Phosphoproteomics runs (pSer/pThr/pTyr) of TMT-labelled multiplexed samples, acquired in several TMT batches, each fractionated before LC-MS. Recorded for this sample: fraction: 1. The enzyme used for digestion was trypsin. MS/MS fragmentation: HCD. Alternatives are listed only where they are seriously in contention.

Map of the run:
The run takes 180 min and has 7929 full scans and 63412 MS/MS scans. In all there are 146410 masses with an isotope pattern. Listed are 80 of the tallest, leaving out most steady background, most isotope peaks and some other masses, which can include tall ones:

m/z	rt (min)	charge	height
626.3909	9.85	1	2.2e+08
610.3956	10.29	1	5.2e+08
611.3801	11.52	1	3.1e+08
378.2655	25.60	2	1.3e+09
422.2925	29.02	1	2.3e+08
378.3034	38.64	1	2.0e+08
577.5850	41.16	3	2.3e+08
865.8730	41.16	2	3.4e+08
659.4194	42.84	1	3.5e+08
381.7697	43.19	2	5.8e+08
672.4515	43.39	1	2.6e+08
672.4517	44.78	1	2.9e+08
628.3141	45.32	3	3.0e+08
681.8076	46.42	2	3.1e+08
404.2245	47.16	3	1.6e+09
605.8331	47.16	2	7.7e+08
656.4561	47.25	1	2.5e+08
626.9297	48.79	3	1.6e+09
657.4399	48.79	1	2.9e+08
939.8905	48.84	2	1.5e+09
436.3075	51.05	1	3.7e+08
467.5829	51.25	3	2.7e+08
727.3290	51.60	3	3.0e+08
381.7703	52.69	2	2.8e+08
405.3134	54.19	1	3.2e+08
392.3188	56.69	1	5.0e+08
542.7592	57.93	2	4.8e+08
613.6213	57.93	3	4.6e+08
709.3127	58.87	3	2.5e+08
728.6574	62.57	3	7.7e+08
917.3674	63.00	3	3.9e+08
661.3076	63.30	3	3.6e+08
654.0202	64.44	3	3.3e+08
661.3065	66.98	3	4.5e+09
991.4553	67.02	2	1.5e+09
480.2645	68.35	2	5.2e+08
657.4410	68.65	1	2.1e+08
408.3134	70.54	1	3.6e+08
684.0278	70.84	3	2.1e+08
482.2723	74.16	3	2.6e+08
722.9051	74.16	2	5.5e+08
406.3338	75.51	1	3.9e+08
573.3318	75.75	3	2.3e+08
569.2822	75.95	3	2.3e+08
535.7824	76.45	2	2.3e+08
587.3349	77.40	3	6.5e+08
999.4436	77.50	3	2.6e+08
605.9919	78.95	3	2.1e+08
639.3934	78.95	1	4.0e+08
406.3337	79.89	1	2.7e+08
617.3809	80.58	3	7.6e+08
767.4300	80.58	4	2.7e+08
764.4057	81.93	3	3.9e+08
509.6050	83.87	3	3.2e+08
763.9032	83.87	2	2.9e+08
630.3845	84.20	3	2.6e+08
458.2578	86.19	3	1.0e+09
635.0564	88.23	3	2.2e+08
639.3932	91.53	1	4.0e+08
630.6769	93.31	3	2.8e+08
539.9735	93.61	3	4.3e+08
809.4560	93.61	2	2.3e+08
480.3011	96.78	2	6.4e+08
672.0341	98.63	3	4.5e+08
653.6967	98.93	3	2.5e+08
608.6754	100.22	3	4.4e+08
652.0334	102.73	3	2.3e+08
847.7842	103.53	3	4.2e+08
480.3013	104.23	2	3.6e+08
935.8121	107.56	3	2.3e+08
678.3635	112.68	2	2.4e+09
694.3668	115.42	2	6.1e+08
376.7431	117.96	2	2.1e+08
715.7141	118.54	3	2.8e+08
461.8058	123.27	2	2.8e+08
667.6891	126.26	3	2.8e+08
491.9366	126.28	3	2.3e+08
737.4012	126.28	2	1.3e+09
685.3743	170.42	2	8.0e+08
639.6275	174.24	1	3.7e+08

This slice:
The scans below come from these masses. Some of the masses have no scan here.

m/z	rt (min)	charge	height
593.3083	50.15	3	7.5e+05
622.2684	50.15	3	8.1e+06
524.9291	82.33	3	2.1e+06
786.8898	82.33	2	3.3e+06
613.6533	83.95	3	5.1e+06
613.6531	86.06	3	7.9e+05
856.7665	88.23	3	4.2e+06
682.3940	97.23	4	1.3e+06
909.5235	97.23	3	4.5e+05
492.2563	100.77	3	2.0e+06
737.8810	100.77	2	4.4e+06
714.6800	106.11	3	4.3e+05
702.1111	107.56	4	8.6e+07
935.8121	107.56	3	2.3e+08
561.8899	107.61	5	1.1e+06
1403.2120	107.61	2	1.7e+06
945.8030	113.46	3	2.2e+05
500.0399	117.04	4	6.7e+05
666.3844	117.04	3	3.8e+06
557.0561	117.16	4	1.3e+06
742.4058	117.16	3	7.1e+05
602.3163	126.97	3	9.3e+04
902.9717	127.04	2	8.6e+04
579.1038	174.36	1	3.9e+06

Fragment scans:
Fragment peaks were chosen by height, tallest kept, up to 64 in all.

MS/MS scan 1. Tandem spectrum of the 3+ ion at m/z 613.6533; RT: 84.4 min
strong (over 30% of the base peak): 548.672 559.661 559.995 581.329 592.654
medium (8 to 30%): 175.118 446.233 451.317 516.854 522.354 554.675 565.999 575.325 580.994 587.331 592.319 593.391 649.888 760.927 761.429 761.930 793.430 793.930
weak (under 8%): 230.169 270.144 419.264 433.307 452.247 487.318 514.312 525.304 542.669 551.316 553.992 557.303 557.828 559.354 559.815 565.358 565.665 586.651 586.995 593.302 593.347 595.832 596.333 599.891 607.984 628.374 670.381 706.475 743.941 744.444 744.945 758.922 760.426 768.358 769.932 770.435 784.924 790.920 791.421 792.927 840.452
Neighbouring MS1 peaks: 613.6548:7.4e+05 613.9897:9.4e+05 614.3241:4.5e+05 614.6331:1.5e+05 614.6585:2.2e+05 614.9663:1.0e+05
Peak annotations:
ion	m/z
y1	175.12
y5	559.35
b1	452.25
b2	551.32
b7^2+	557.30
y6-H3PO4	628.37
y8-H3PO4	840.45
y11-H3PO4^2+	595.83
b2-CH4SO	487.32
precursor-H3PO4^3+	580.99
precursor-CH4SO^3+	592.32
y11-H3PO4^2+ 13C	596.33
Peptide candidates:
- (+304.21)-M(+15.99)VPPRPDS(+79.97)LTGLR (fair, 70%)
- something unlisted (speculative, 30%)

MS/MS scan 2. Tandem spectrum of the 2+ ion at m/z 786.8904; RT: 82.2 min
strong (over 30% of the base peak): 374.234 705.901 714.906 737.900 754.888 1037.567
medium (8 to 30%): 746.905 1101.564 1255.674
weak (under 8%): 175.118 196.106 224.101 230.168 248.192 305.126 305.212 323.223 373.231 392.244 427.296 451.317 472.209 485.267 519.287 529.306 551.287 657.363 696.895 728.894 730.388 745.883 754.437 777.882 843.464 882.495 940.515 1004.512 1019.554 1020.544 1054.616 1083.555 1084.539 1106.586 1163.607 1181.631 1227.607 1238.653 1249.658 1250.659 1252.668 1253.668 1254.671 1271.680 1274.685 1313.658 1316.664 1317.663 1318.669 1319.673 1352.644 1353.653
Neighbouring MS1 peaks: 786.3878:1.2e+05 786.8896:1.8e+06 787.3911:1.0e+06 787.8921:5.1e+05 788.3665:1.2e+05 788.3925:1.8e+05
Peak annotations:
ion	m/z
y1	175.12
y9	1004.51
y10	1101.56
y10^2+	551.29
b1	472.21
y2-NH3	305.13
y5-CH4SO	529.31
y6-CH4SO	657.36
y8-CH4SO	843.46
y9-CH4SO	940.52
y10-CH4SO	1037.57
y10-H2O	1083.56
y10-NH3	1084.54
y10-CH4SO^2+	519.29
b5-H3PO4	754.44
b6-H3PO4	882.50
precursor-H3PO4^2+	737.90
precursor-CH4SO^2+	754.89
precursor-H2O^2+	777.88
intact tag	305.21
Peptide candidates:
- (+304.21)-S(+79.97)PPSVQSLAM(+15.99)R (good, 85%)
- something unlisted (speculative, 15%)

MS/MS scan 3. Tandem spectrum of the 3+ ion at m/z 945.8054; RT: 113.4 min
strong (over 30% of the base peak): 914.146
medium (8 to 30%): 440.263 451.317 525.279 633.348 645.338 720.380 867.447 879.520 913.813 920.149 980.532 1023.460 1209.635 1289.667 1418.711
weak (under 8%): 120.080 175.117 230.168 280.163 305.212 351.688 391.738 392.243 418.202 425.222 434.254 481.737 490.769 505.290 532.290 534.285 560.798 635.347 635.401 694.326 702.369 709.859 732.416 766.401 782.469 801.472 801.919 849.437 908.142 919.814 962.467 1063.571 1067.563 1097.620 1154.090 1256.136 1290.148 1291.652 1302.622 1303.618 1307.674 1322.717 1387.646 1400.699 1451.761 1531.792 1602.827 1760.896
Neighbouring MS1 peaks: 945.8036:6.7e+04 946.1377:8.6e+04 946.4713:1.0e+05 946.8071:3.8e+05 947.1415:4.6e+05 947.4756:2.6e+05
Peak annotations:
ion	m/z
y1	451.32
y4	782.47
y4^2+	391.74
y5	879.52
y5^2+	440.26
y10	1418.71
y10^2+	709.86
b3	635.35
b6	1023.46
y10-H2O	1400.70
y13-H2O^2+	849.44
b9-H2O	1302.62
Imm-F	120.08
intact tag	305.21
b9-H2O 13C	1303.62
Peptide candidates:
- (+304.21)-C(+57.02)VAC(+57.02)NNPVTPSLS(+79.97)TAPPSFK(+304.21) (speculative, 25%)
- (+304.21)-C(+57.02)VAC(+57.02)NNPVT(+79.97)PSLSTAPPSFK(+304.21) (speculative, 20%)
- (+304.21)-C(+57.02)VAC(+57.02)NNPVTPS(+79.97)LSTAPPSFK(+304.21) (speculative, 15%)
- (+304.21)-C(+57.02)VAC(+57.02)NNPVTPSLST(+79.97)APPSFK(+304.21) (speculative, 10%)
- something unlisted (speculative, 30%)
The fragments leave the site open.

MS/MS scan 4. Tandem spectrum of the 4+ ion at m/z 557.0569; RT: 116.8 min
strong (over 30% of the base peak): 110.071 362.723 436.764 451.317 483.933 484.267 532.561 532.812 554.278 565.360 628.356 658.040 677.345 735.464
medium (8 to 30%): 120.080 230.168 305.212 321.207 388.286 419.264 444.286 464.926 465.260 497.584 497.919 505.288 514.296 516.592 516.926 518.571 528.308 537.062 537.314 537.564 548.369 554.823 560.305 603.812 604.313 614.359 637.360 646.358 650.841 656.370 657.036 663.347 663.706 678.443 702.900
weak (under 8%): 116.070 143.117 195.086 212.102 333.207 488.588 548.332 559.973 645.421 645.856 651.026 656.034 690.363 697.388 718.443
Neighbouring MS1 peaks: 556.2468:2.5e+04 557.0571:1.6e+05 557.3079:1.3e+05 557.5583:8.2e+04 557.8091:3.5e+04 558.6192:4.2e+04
Peak annotations:
ion	m/z
y1	451.32
y2	565.36
y3	678.44
y4	735.46
y5^2+	436.76
y9^2+	645.86
b7^2+	554.28
b8^2+	603.81
b9^2+	677.35
b10^3+	497.58
b11^3+	516.59
y2-NH3	548.33
y4-NH3	718.44
b4-H3PO4^2+	362.72
b5-H3PO4^2+	419.26
b7-H3PO4^2+	505.29
b8-H3PO4^2+	554.82
b9-H3PO4^2+	628.36
precursor-H3PO4^4+	532.56
HG internal	195.09
Imm-H	110.07
Imm-F	120.08
intact tag	305.21
b10^3+ 13C	497.92
b11^3+ 13C	516.93
precursor-H3PO4^4+ 13C	532.81
b8^2+ 13C	604.31
y9^2+ 13C	646.36
Peptide candidates:
- (+304.21)-RPPS(+79.97)IGDVFHGLNK(+304.21) (firm, 98%)

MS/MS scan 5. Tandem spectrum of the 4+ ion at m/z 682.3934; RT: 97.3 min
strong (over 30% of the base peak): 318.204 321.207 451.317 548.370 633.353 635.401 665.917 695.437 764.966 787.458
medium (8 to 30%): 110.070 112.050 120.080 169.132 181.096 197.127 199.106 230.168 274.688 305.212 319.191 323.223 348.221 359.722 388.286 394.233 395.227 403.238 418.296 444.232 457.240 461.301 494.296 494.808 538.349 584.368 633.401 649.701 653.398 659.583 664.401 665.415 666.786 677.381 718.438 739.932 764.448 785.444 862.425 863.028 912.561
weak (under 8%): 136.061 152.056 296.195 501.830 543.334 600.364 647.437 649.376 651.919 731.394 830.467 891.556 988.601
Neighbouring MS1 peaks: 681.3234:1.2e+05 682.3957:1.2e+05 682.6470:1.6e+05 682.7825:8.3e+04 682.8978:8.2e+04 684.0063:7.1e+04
Peak annotations:
ion	m/z
y1	451.32
y2	538.35
y3	635.40
y3^2+	318.20
b3	600.36
b5	785.44
b7^2+	665.92
b9^2+	764.97
b11^2+	863.03
b12^2+	912.56
y4-H3PO4	718.44
y4-H3PO4^2+	359.72
y5-H3PO4^2+	403.24
PVV internal	296.20
PTPV internal	395.23
PTPVV internal	494.30
intact tag	305.21
Peptide candidates:
- (+304.21)-PPTANIK(+304.21)PTPVVST(+79.97)PSK(+304.21) (good, 95%)

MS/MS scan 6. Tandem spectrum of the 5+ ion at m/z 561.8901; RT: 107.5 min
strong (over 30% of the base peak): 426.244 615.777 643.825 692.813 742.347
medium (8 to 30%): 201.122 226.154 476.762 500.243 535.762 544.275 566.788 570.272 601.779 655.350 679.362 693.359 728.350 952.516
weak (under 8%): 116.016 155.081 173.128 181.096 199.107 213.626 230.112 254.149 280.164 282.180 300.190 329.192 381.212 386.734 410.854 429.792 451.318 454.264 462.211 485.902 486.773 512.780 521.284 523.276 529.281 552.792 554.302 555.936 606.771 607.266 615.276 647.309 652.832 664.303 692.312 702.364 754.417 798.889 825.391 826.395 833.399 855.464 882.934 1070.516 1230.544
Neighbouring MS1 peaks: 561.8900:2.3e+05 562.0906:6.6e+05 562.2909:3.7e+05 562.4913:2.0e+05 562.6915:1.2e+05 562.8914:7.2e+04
Peak annotations:
ion	m/z
y3	329.19
y4	426.24
y4^2+	213.63
y5	554.30
y6	655.35
y7	754.42
y8	855.46
y9	952.52
y9^2+	476.76
b5^2+	500.24
b6	1070.52
b6^2+	535.76
b7	1230.54
b7^2+	615.78
b8^2+	664.30
b9^2+	692.81
b10^2+	742.35
b11^2+	798.89
b4-H3PO4^2+	386.73
b6-H3PO4^2+	486.77
b7-H3PO4^2+	566.79
b7-H2O^2+	606.77
b7-NH3^2+	607.27
b9-H3PO4^2+	643.83
b10-H3PO4^2+	693.36
b12-H2O^2+	833.40
b13-H2O^2+	882.93
PG internal	155.08
LS-CO internal	173.13
PT-H2O internal	181.10
PT internal	199.11
LS internal	201.12
TQ internal	230.11
PGV internal	254.15
VLS-H2O internal	282.18
VLS internal	300.19
PGVLS internal	454.26
Peptide candidates:
- (+304.21)-RLS(+79.97)EEAC(+57.02)PGVLSVAPTVTQPPGR (good, 95%)

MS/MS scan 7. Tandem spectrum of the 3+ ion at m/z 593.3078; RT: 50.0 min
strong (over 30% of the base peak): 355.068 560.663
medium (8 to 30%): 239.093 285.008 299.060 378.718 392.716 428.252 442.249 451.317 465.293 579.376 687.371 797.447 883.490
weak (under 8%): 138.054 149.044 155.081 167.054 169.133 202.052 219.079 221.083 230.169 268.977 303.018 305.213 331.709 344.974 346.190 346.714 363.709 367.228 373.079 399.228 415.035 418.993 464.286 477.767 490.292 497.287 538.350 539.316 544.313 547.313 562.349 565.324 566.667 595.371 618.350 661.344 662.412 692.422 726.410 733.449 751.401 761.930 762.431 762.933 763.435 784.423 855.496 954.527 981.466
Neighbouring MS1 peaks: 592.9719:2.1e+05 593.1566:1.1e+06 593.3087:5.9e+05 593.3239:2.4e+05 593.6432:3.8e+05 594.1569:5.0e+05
Peak annotations:
ion	m/z
y1	451.32
y2	579.38
y3	726.41
y3^2+	363.71
y4	797.45
y4^2+	399.23
y6^2+	497.29
b2	490.29
b3	547.31
b4	618.35
b7	981.47
y2-NH3	562.35
y3-CH4SO	662.41
y3-CH4SO^2+	331.71
y4-CH4SO	733.45
y4-CH4SO^2+	367.23
b5-H3PO4	687.37
b6-H3PO4	784.42
b7-H3PO4	883.49
b8-H3PO4	954.53
intact tag	305.21
Peptide candidates:
- (+304.21)-GQGAS(+79.97)PVAM(+15.99)QK(+304.21) (firm, 99%)

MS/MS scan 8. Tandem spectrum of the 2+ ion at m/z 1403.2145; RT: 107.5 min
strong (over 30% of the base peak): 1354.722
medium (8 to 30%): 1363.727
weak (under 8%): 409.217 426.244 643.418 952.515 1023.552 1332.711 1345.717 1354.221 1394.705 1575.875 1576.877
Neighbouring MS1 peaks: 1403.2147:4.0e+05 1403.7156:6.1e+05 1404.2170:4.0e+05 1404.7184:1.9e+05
Peak annotations:
ion	m/z
y4	426.24
y9	952.52
y10	1023.55
y16	1575.88
y4-NH3	409.22
b3-H3PO4	643.42
precursor-H3PO4^2+	1354.22
precursor-NH3^2+	1394.71
y16 13C	1576.88
Peptide candidates:
- (+304.21)-RLS(+79.97)EEAC(+57.02)PGVLSVAPTVTQPPGR (tentative, 55%)
- something unlisted (tentative, 45%)

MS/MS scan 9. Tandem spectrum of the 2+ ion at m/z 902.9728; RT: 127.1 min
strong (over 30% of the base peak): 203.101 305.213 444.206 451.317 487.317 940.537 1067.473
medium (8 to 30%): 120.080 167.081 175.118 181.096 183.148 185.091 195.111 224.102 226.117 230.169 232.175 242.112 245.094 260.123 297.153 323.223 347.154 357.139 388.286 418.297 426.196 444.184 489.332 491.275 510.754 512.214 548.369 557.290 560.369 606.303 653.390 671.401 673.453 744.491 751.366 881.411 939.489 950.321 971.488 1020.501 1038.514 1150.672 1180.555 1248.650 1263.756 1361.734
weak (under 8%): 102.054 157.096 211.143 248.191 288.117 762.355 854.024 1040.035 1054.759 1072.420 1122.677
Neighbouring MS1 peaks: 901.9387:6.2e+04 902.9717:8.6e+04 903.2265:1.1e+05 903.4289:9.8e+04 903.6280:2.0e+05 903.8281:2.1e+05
Peak annotations:
ion	m/z
y2	203.10
y3	260.12
y4	347.15
y5	444.21
y6	557.29
b1	418.30
b7	1038.51
b9	1248.65
b10	1361.73
y2-H2O	185.09
y3-H2O	242.11
y5-H2O	426.20
b2-H3PO4	487.32
b4-H3PO4	671.40
b4-H2O	751.37
b7-H3PO4	940.54
b7-H2O	1020.50
b9-H3PO4	1150.67
b10-H3PO4	1263.76
PI-CO internal	183.15
PI internal	211.14
intact tag	305.21
Peptide candidates:
- (+304.21)-LS(+79.97)PSPTAPILPSGPS (good, 95%)

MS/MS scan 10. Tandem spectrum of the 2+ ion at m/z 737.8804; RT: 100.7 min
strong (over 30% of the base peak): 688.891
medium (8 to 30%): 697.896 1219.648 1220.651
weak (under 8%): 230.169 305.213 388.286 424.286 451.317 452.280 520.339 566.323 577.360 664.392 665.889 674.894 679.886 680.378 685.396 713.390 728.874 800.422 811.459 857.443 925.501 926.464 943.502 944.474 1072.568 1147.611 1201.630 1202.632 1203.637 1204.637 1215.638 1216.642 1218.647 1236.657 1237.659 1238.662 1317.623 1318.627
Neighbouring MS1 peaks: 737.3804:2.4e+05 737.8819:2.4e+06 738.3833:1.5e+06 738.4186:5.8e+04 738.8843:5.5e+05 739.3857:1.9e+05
Peak annotations:
ion	m/z
y1	451.32
b1	452.28
b2	566.32
b3	713.39
b4	800.42
b5	857.44
y2-H3PO4	520.34
y3-H3PO4	577.36
y4-H3PO4	664.39
y5-H3PO4	811.46
y6-H3PO4	925.50
b6-H3PO4	926.46
a1	424.29
a3	685.40
precursor-H3PO4^2+	688.89
precursor-H2O^2+	728.87
intact tag	305.21
Peptide candidates:
- (+304.21)-FNFSGS(+79.97)K(+304.21) (firm, 99%)

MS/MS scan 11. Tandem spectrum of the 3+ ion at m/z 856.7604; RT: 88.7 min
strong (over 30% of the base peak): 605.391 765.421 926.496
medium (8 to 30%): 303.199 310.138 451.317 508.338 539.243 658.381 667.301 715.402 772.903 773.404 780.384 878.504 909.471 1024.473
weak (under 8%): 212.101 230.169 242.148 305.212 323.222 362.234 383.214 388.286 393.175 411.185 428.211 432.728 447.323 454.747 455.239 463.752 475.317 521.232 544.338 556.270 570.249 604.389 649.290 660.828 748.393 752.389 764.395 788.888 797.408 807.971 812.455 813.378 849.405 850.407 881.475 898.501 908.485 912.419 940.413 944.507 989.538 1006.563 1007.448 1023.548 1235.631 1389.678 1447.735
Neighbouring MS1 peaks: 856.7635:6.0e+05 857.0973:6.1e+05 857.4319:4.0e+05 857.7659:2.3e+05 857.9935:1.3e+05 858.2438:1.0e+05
Peak annotations:
ion	m/z
y1	451.32
y2	508.34
y3	605.39
y3^2+	303.20
y4	765.42
y4^2+	383.21
y5	878.50
y6	1006.56
y10	1447.74
y11^2+	772.90
b1	362.23
b2	475.32
b5	813.38
b7	1024.47
y4-NH3	748.39
y6-NH3	989.54
y11-NH3^2+	764.40
b3-H3PO4	544.34
b4-H3PO4	658.38
b5-H3PO4	715.40
b6-H3PO4	812.46
b7-H3PO4	926.50
b7-NH3	1007.45
b8-H3PO4	1023.55
b10-H3PO4	1235.63
a2	447.32
PN internal	212.10
QL internal	242.15
PPD internal	310.14
PPDT internal	411.19
PNPPD internal	521.23
PPDTQ internal	539.24
PDTQQ internal	570.25
PPDTQQ internal	667.30
intact tag	305.21
y11^2+ 13C	773.40
Peptide candidates:
- (+304.21)-GIS(+79.97)NGPNPPDTQQLC(+57.02)PGK(+304.21) (firm, 98%)

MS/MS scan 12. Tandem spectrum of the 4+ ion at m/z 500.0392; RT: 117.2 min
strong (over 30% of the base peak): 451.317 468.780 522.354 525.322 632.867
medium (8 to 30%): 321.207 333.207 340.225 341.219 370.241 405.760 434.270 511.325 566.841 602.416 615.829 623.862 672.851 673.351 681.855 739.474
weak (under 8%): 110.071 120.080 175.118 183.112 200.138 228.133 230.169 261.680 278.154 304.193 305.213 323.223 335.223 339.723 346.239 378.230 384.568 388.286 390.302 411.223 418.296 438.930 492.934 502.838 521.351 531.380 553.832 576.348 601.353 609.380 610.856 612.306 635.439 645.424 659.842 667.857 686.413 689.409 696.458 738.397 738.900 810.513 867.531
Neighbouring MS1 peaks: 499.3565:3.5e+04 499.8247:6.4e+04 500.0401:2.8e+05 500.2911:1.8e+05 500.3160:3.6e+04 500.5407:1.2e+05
Peak annotations:
ion	m/z
y1	451.32
y2	522.35
y2^2+	261.68
y3	635.44
b1	418.30
b2	531.38
b3	602.42
b4	739.47
b4^2+	370.24
b5	810.51
b5^2+	405.76
b6	867.53
b6^2+	434.27
b10^2+	681.86
b11^2+	738.40
b7-H3PO4^2+	468.78
b8-H3PO4^2+	525.32
b9-H2O^2+	615.83
b10-H3PO4^2+	632.87
b10-H2O^2+	672.85
b11-H3PO4^2+	689.41
a1	390.30
NL-CO internal	200.14
NL internal	228.13
Imm-H	110.07
intact tag	305.21
b10-H2O^2+ 13C	673.35
b11^2+ 13C	738.90
Peptide candidates:
- (+304.21)-LIAHAGS(+79.97)LTNLAK(+304.21) (firm, 98%)

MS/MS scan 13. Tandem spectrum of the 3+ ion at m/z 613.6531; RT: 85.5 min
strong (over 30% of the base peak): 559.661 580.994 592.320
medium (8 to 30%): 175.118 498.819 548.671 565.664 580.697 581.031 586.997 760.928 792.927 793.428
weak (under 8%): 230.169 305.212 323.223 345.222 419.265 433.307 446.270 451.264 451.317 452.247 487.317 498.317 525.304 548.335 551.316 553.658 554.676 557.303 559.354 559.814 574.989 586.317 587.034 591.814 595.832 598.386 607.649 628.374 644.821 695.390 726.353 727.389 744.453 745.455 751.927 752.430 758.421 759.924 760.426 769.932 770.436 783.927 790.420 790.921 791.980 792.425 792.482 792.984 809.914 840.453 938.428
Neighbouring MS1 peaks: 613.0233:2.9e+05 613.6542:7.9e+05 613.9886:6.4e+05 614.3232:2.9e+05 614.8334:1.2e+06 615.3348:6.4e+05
Peak annotations:
ion	m/z
y1	175.12
y3	345.22
y4	446.27
y5	559.35
y6	726.35
y8	938.43
y11^2+	644.82
b1	452.25
b2	551.32
b5^2+	451.26
b7^2+	557.30
y6-H3PO4	628.37
y8-H3PO4	840.45
y11-H3PO4^2+	595.83
b2-CH4SO	487.32
b8-H3PO4^2+	591.81
b11-H3PO4^2+	727.39
b12-H3PO4^2+	783.93
precursor-H3PO4^3+	580.99
precursor-CH4SO^3+	592.32
precursor-H2O^3+	607.65
intact tag	305.21
Peptide candidates:
- (+304.21)-M(+15.99)VPPRPDS(+79.97)LTGLR (firm, 99%)

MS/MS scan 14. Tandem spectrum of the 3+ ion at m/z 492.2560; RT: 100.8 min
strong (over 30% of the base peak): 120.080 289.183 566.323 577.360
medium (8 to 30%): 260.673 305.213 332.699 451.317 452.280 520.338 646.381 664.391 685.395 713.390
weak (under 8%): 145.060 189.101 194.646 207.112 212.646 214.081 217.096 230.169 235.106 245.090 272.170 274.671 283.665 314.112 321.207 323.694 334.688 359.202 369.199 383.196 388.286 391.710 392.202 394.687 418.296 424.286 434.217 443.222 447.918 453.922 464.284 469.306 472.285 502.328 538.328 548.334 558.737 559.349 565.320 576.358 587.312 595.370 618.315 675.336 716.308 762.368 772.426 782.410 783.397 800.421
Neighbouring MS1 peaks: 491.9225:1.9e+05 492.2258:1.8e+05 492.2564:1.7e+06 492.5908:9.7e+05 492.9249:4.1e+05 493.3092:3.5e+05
Same neutral mass as scan 10, in a different charge state and at about the same time. The peaks in common include scan 10's b1, b2, b3, b4 and y1.
Peak annotations:
ion	m/z
y1	451.32
y2	618.32
y3	675.34
y4	762.37
b1	452.28
b2	566.32
b3	713.39
b4	800.42
y2-H3PO4	520.34
y2-H3PO4^2+	260.67
y3-H3PO4	577.36
y3-H3PO4^2+	289.18
y4-H3PO4	664.39
y4-H3PO4^2+	332.70
b4-H2O	782.41
b4-NH3	783.40
a1	424.29
a2	538.33
a3	685.40
a4	772.43
SG internal	145.06
FS-CO internal	207.11
FS-H2O internal	217.10
FS internal	235.11
Imm-F	120.08
intact tag	305.21
Peptide candidates:
- (+304.21)-FNFSGS(+79.97)K(+304.21) (firm, 99%)

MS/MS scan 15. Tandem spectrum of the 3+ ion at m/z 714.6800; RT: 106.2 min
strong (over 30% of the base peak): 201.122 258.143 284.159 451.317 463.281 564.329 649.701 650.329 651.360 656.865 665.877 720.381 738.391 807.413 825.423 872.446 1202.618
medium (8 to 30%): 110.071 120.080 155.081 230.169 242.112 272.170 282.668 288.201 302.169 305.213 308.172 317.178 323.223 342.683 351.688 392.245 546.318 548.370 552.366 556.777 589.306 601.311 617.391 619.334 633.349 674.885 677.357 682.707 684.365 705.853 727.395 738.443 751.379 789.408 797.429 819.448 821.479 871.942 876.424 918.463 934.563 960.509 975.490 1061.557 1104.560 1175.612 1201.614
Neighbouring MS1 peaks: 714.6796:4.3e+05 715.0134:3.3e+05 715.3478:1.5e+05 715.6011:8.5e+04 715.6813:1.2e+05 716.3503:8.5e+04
Peak annotations:
ion	m/z
b1	392.25
b2	463.28
b3	564.33
b4	651.36
b5	738.39
b6	825.42
y2-H2O	201.12
y3-H2O	302.17
b3-H2O	546.32
b4-H2O	633.35
b5-H2O	720.38
b6-H2O	807.41
a6	797.43
SPG internal	242.11
PLHSLE internal	677.36
Imm-H	110.07
intact tag	305.21
Peptide candidates:
- (+304.21)-SATSSSPGS(+79.97)PLHSLETSL (tentative, 60%)
- (+304.21)-SATSSSPGSPLHSLETS(+79.97)L (speculative, 20%)
- (+304.21)-SATSSSPGSPLHS(+79.97)LETSL (speculative, 5%)
- something unlisted (speculative, 15%)
The fragments leave the site open.

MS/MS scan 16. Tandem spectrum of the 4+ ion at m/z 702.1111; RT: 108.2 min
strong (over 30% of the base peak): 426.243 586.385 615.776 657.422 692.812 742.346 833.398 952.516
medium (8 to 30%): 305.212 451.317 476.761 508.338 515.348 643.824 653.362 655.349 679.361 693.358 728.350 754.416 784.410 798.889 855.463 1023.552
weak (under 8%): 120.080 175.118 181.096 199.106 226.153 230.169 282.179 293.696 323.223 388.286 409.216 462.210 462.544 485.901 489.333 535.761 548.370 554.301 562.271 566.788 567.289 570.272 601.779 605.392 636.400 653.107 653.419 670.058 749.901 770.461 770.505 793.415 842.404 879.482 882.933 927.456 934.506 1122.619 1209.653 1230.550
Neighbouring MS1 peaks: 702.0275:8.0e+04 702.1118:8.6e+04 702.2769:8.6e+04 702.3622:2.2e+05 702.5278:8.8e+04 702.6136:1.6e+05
The same neutral mass as scan 6, at another charge. The peaks in common include scan 6's b11^2+, y4, y5, y6, y7, y8, y9 and y9^2+.
Peak annotations:
ion	m/z
y1	175.12
y4	426.24
y5	554.30
y6	655.35
y7	754.42
y8	855.46
y9	952.52
y9^2+	476.76
y10	1023.55
y11	1122.62
y12	1209.65
b6^2+	535.76
b7	1230.55
b7^2+	615.78
b9^2+	692.81
b10^2+	742.35
b11^2+	798.89
b12^2+	842.40
b14^2+	927.46
y4-NH3	409.22
y9-H2O	934.51
y13-NH3^2+	653.36
b7-H3PO4^2+	566.79
b9-H3PO4^2+	643.82
b10-H3PO4^2+	693.36
b11-H3PO4^2+	749.90
b12-H3PO4^2+	793.42
b12-H2O^2+	833.40
b13-H2O^2+	882.93
PT-H2O internal	181.10
PT internal	199.11
intact tag	305.21
b7-H3PO4^2+ 13C	567.29
Peptide candidates:
- (+304.21)-RLS(+79.97)EEAC(+57.02)PGVLSVAPTVTQPPGR (good, 90%)

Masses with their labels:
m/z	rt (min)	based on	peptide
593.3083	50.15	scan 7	(+304.21)-GQGAS(+79.97)PVAM(+15.99)QK(+304.21)
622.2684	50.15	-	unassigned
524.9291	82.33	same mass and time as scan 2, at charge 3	(+304.21)-S(+79.97)PPSVQSLAM(+15.99)R
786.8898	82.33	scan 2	(+304.21)-S(+79.97)PPSVQSLAM(+15.99)R
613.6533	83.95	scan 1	(+304.21)-M(+15.99)VPPRPDS(+79.97)LTGLR (uncertain)
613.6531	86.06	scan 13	(+304.21)-M(+15.99)VPPRPDS(+79.97)LTGLR
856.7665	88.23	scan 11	(+304.21)-GIS(+79.97)NGPNPPDTQQLC(+57.02)PGK(+304.21)
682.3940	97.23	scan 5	(+304.21)-PPTANIK(+304.21)PTPVVST(+79.97)PSK(+304.21)
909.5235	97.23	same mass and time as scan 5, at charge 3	(+304.21)-PPTANIK(+304.21)PTPVVST(+79.97)PSK(+304.21)
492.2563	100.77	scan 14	(+304.21)-FNFSGS(+79.97)K(+304.21)
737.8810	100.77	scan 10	(+304.21)-FNFSGS(+79.97)K(+304.21)
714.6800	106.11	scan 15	(+304.21)-SATSSSPGS(+79.97)PLHSLETSL (site uncertain)
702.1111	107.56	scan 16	(+304.21)-RLS(+79.97)EEAC(+57.02)PGVLSVAPTVTQPPGR
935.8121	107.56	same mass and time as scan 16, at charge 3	(+304.21)-RLS(+79.97)EEAC(+57.02)PGVLSVAPTVTQPPGR
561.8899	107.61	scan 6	(+304.21)-RLS(+79.97)EEAC(+57.02)PGVLSVAPTVTQPPGR
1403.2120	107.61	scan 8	(+304.21)-RLS(+79.97)EEAC(+57.02)PGVLSVAPTVTQPPGR (uncertain)
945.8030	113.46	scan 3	(+304.21)-C(+57.02)VAC(+57.02)NNPVTPSLS(+79.97)TAPPSFK(+304.21) (only a guess)
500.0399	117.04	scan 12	(+304.21)-LIAHAGS(+79.97)LTNLAK(+304.21)
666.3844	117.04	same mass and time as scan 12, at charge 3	(+304.21)-LIAHAGS(+79.97)LTNLAK(+304.21)
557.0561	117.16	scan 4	(+304.21)-RPPS(+79.97)IGDVFHGLNK(+304.21)
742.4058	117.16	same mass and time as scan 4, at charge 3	(+304.21)-RPPS(+79.97)IGDVFHGLNK(+304.21)
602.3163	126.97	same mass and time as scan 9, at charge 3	(+304.21)-LS(+79.97)PSPTAPILPSGPS
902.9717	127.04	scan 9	(+304.21)-LS(+79.97)PSPTAPILPSGPS
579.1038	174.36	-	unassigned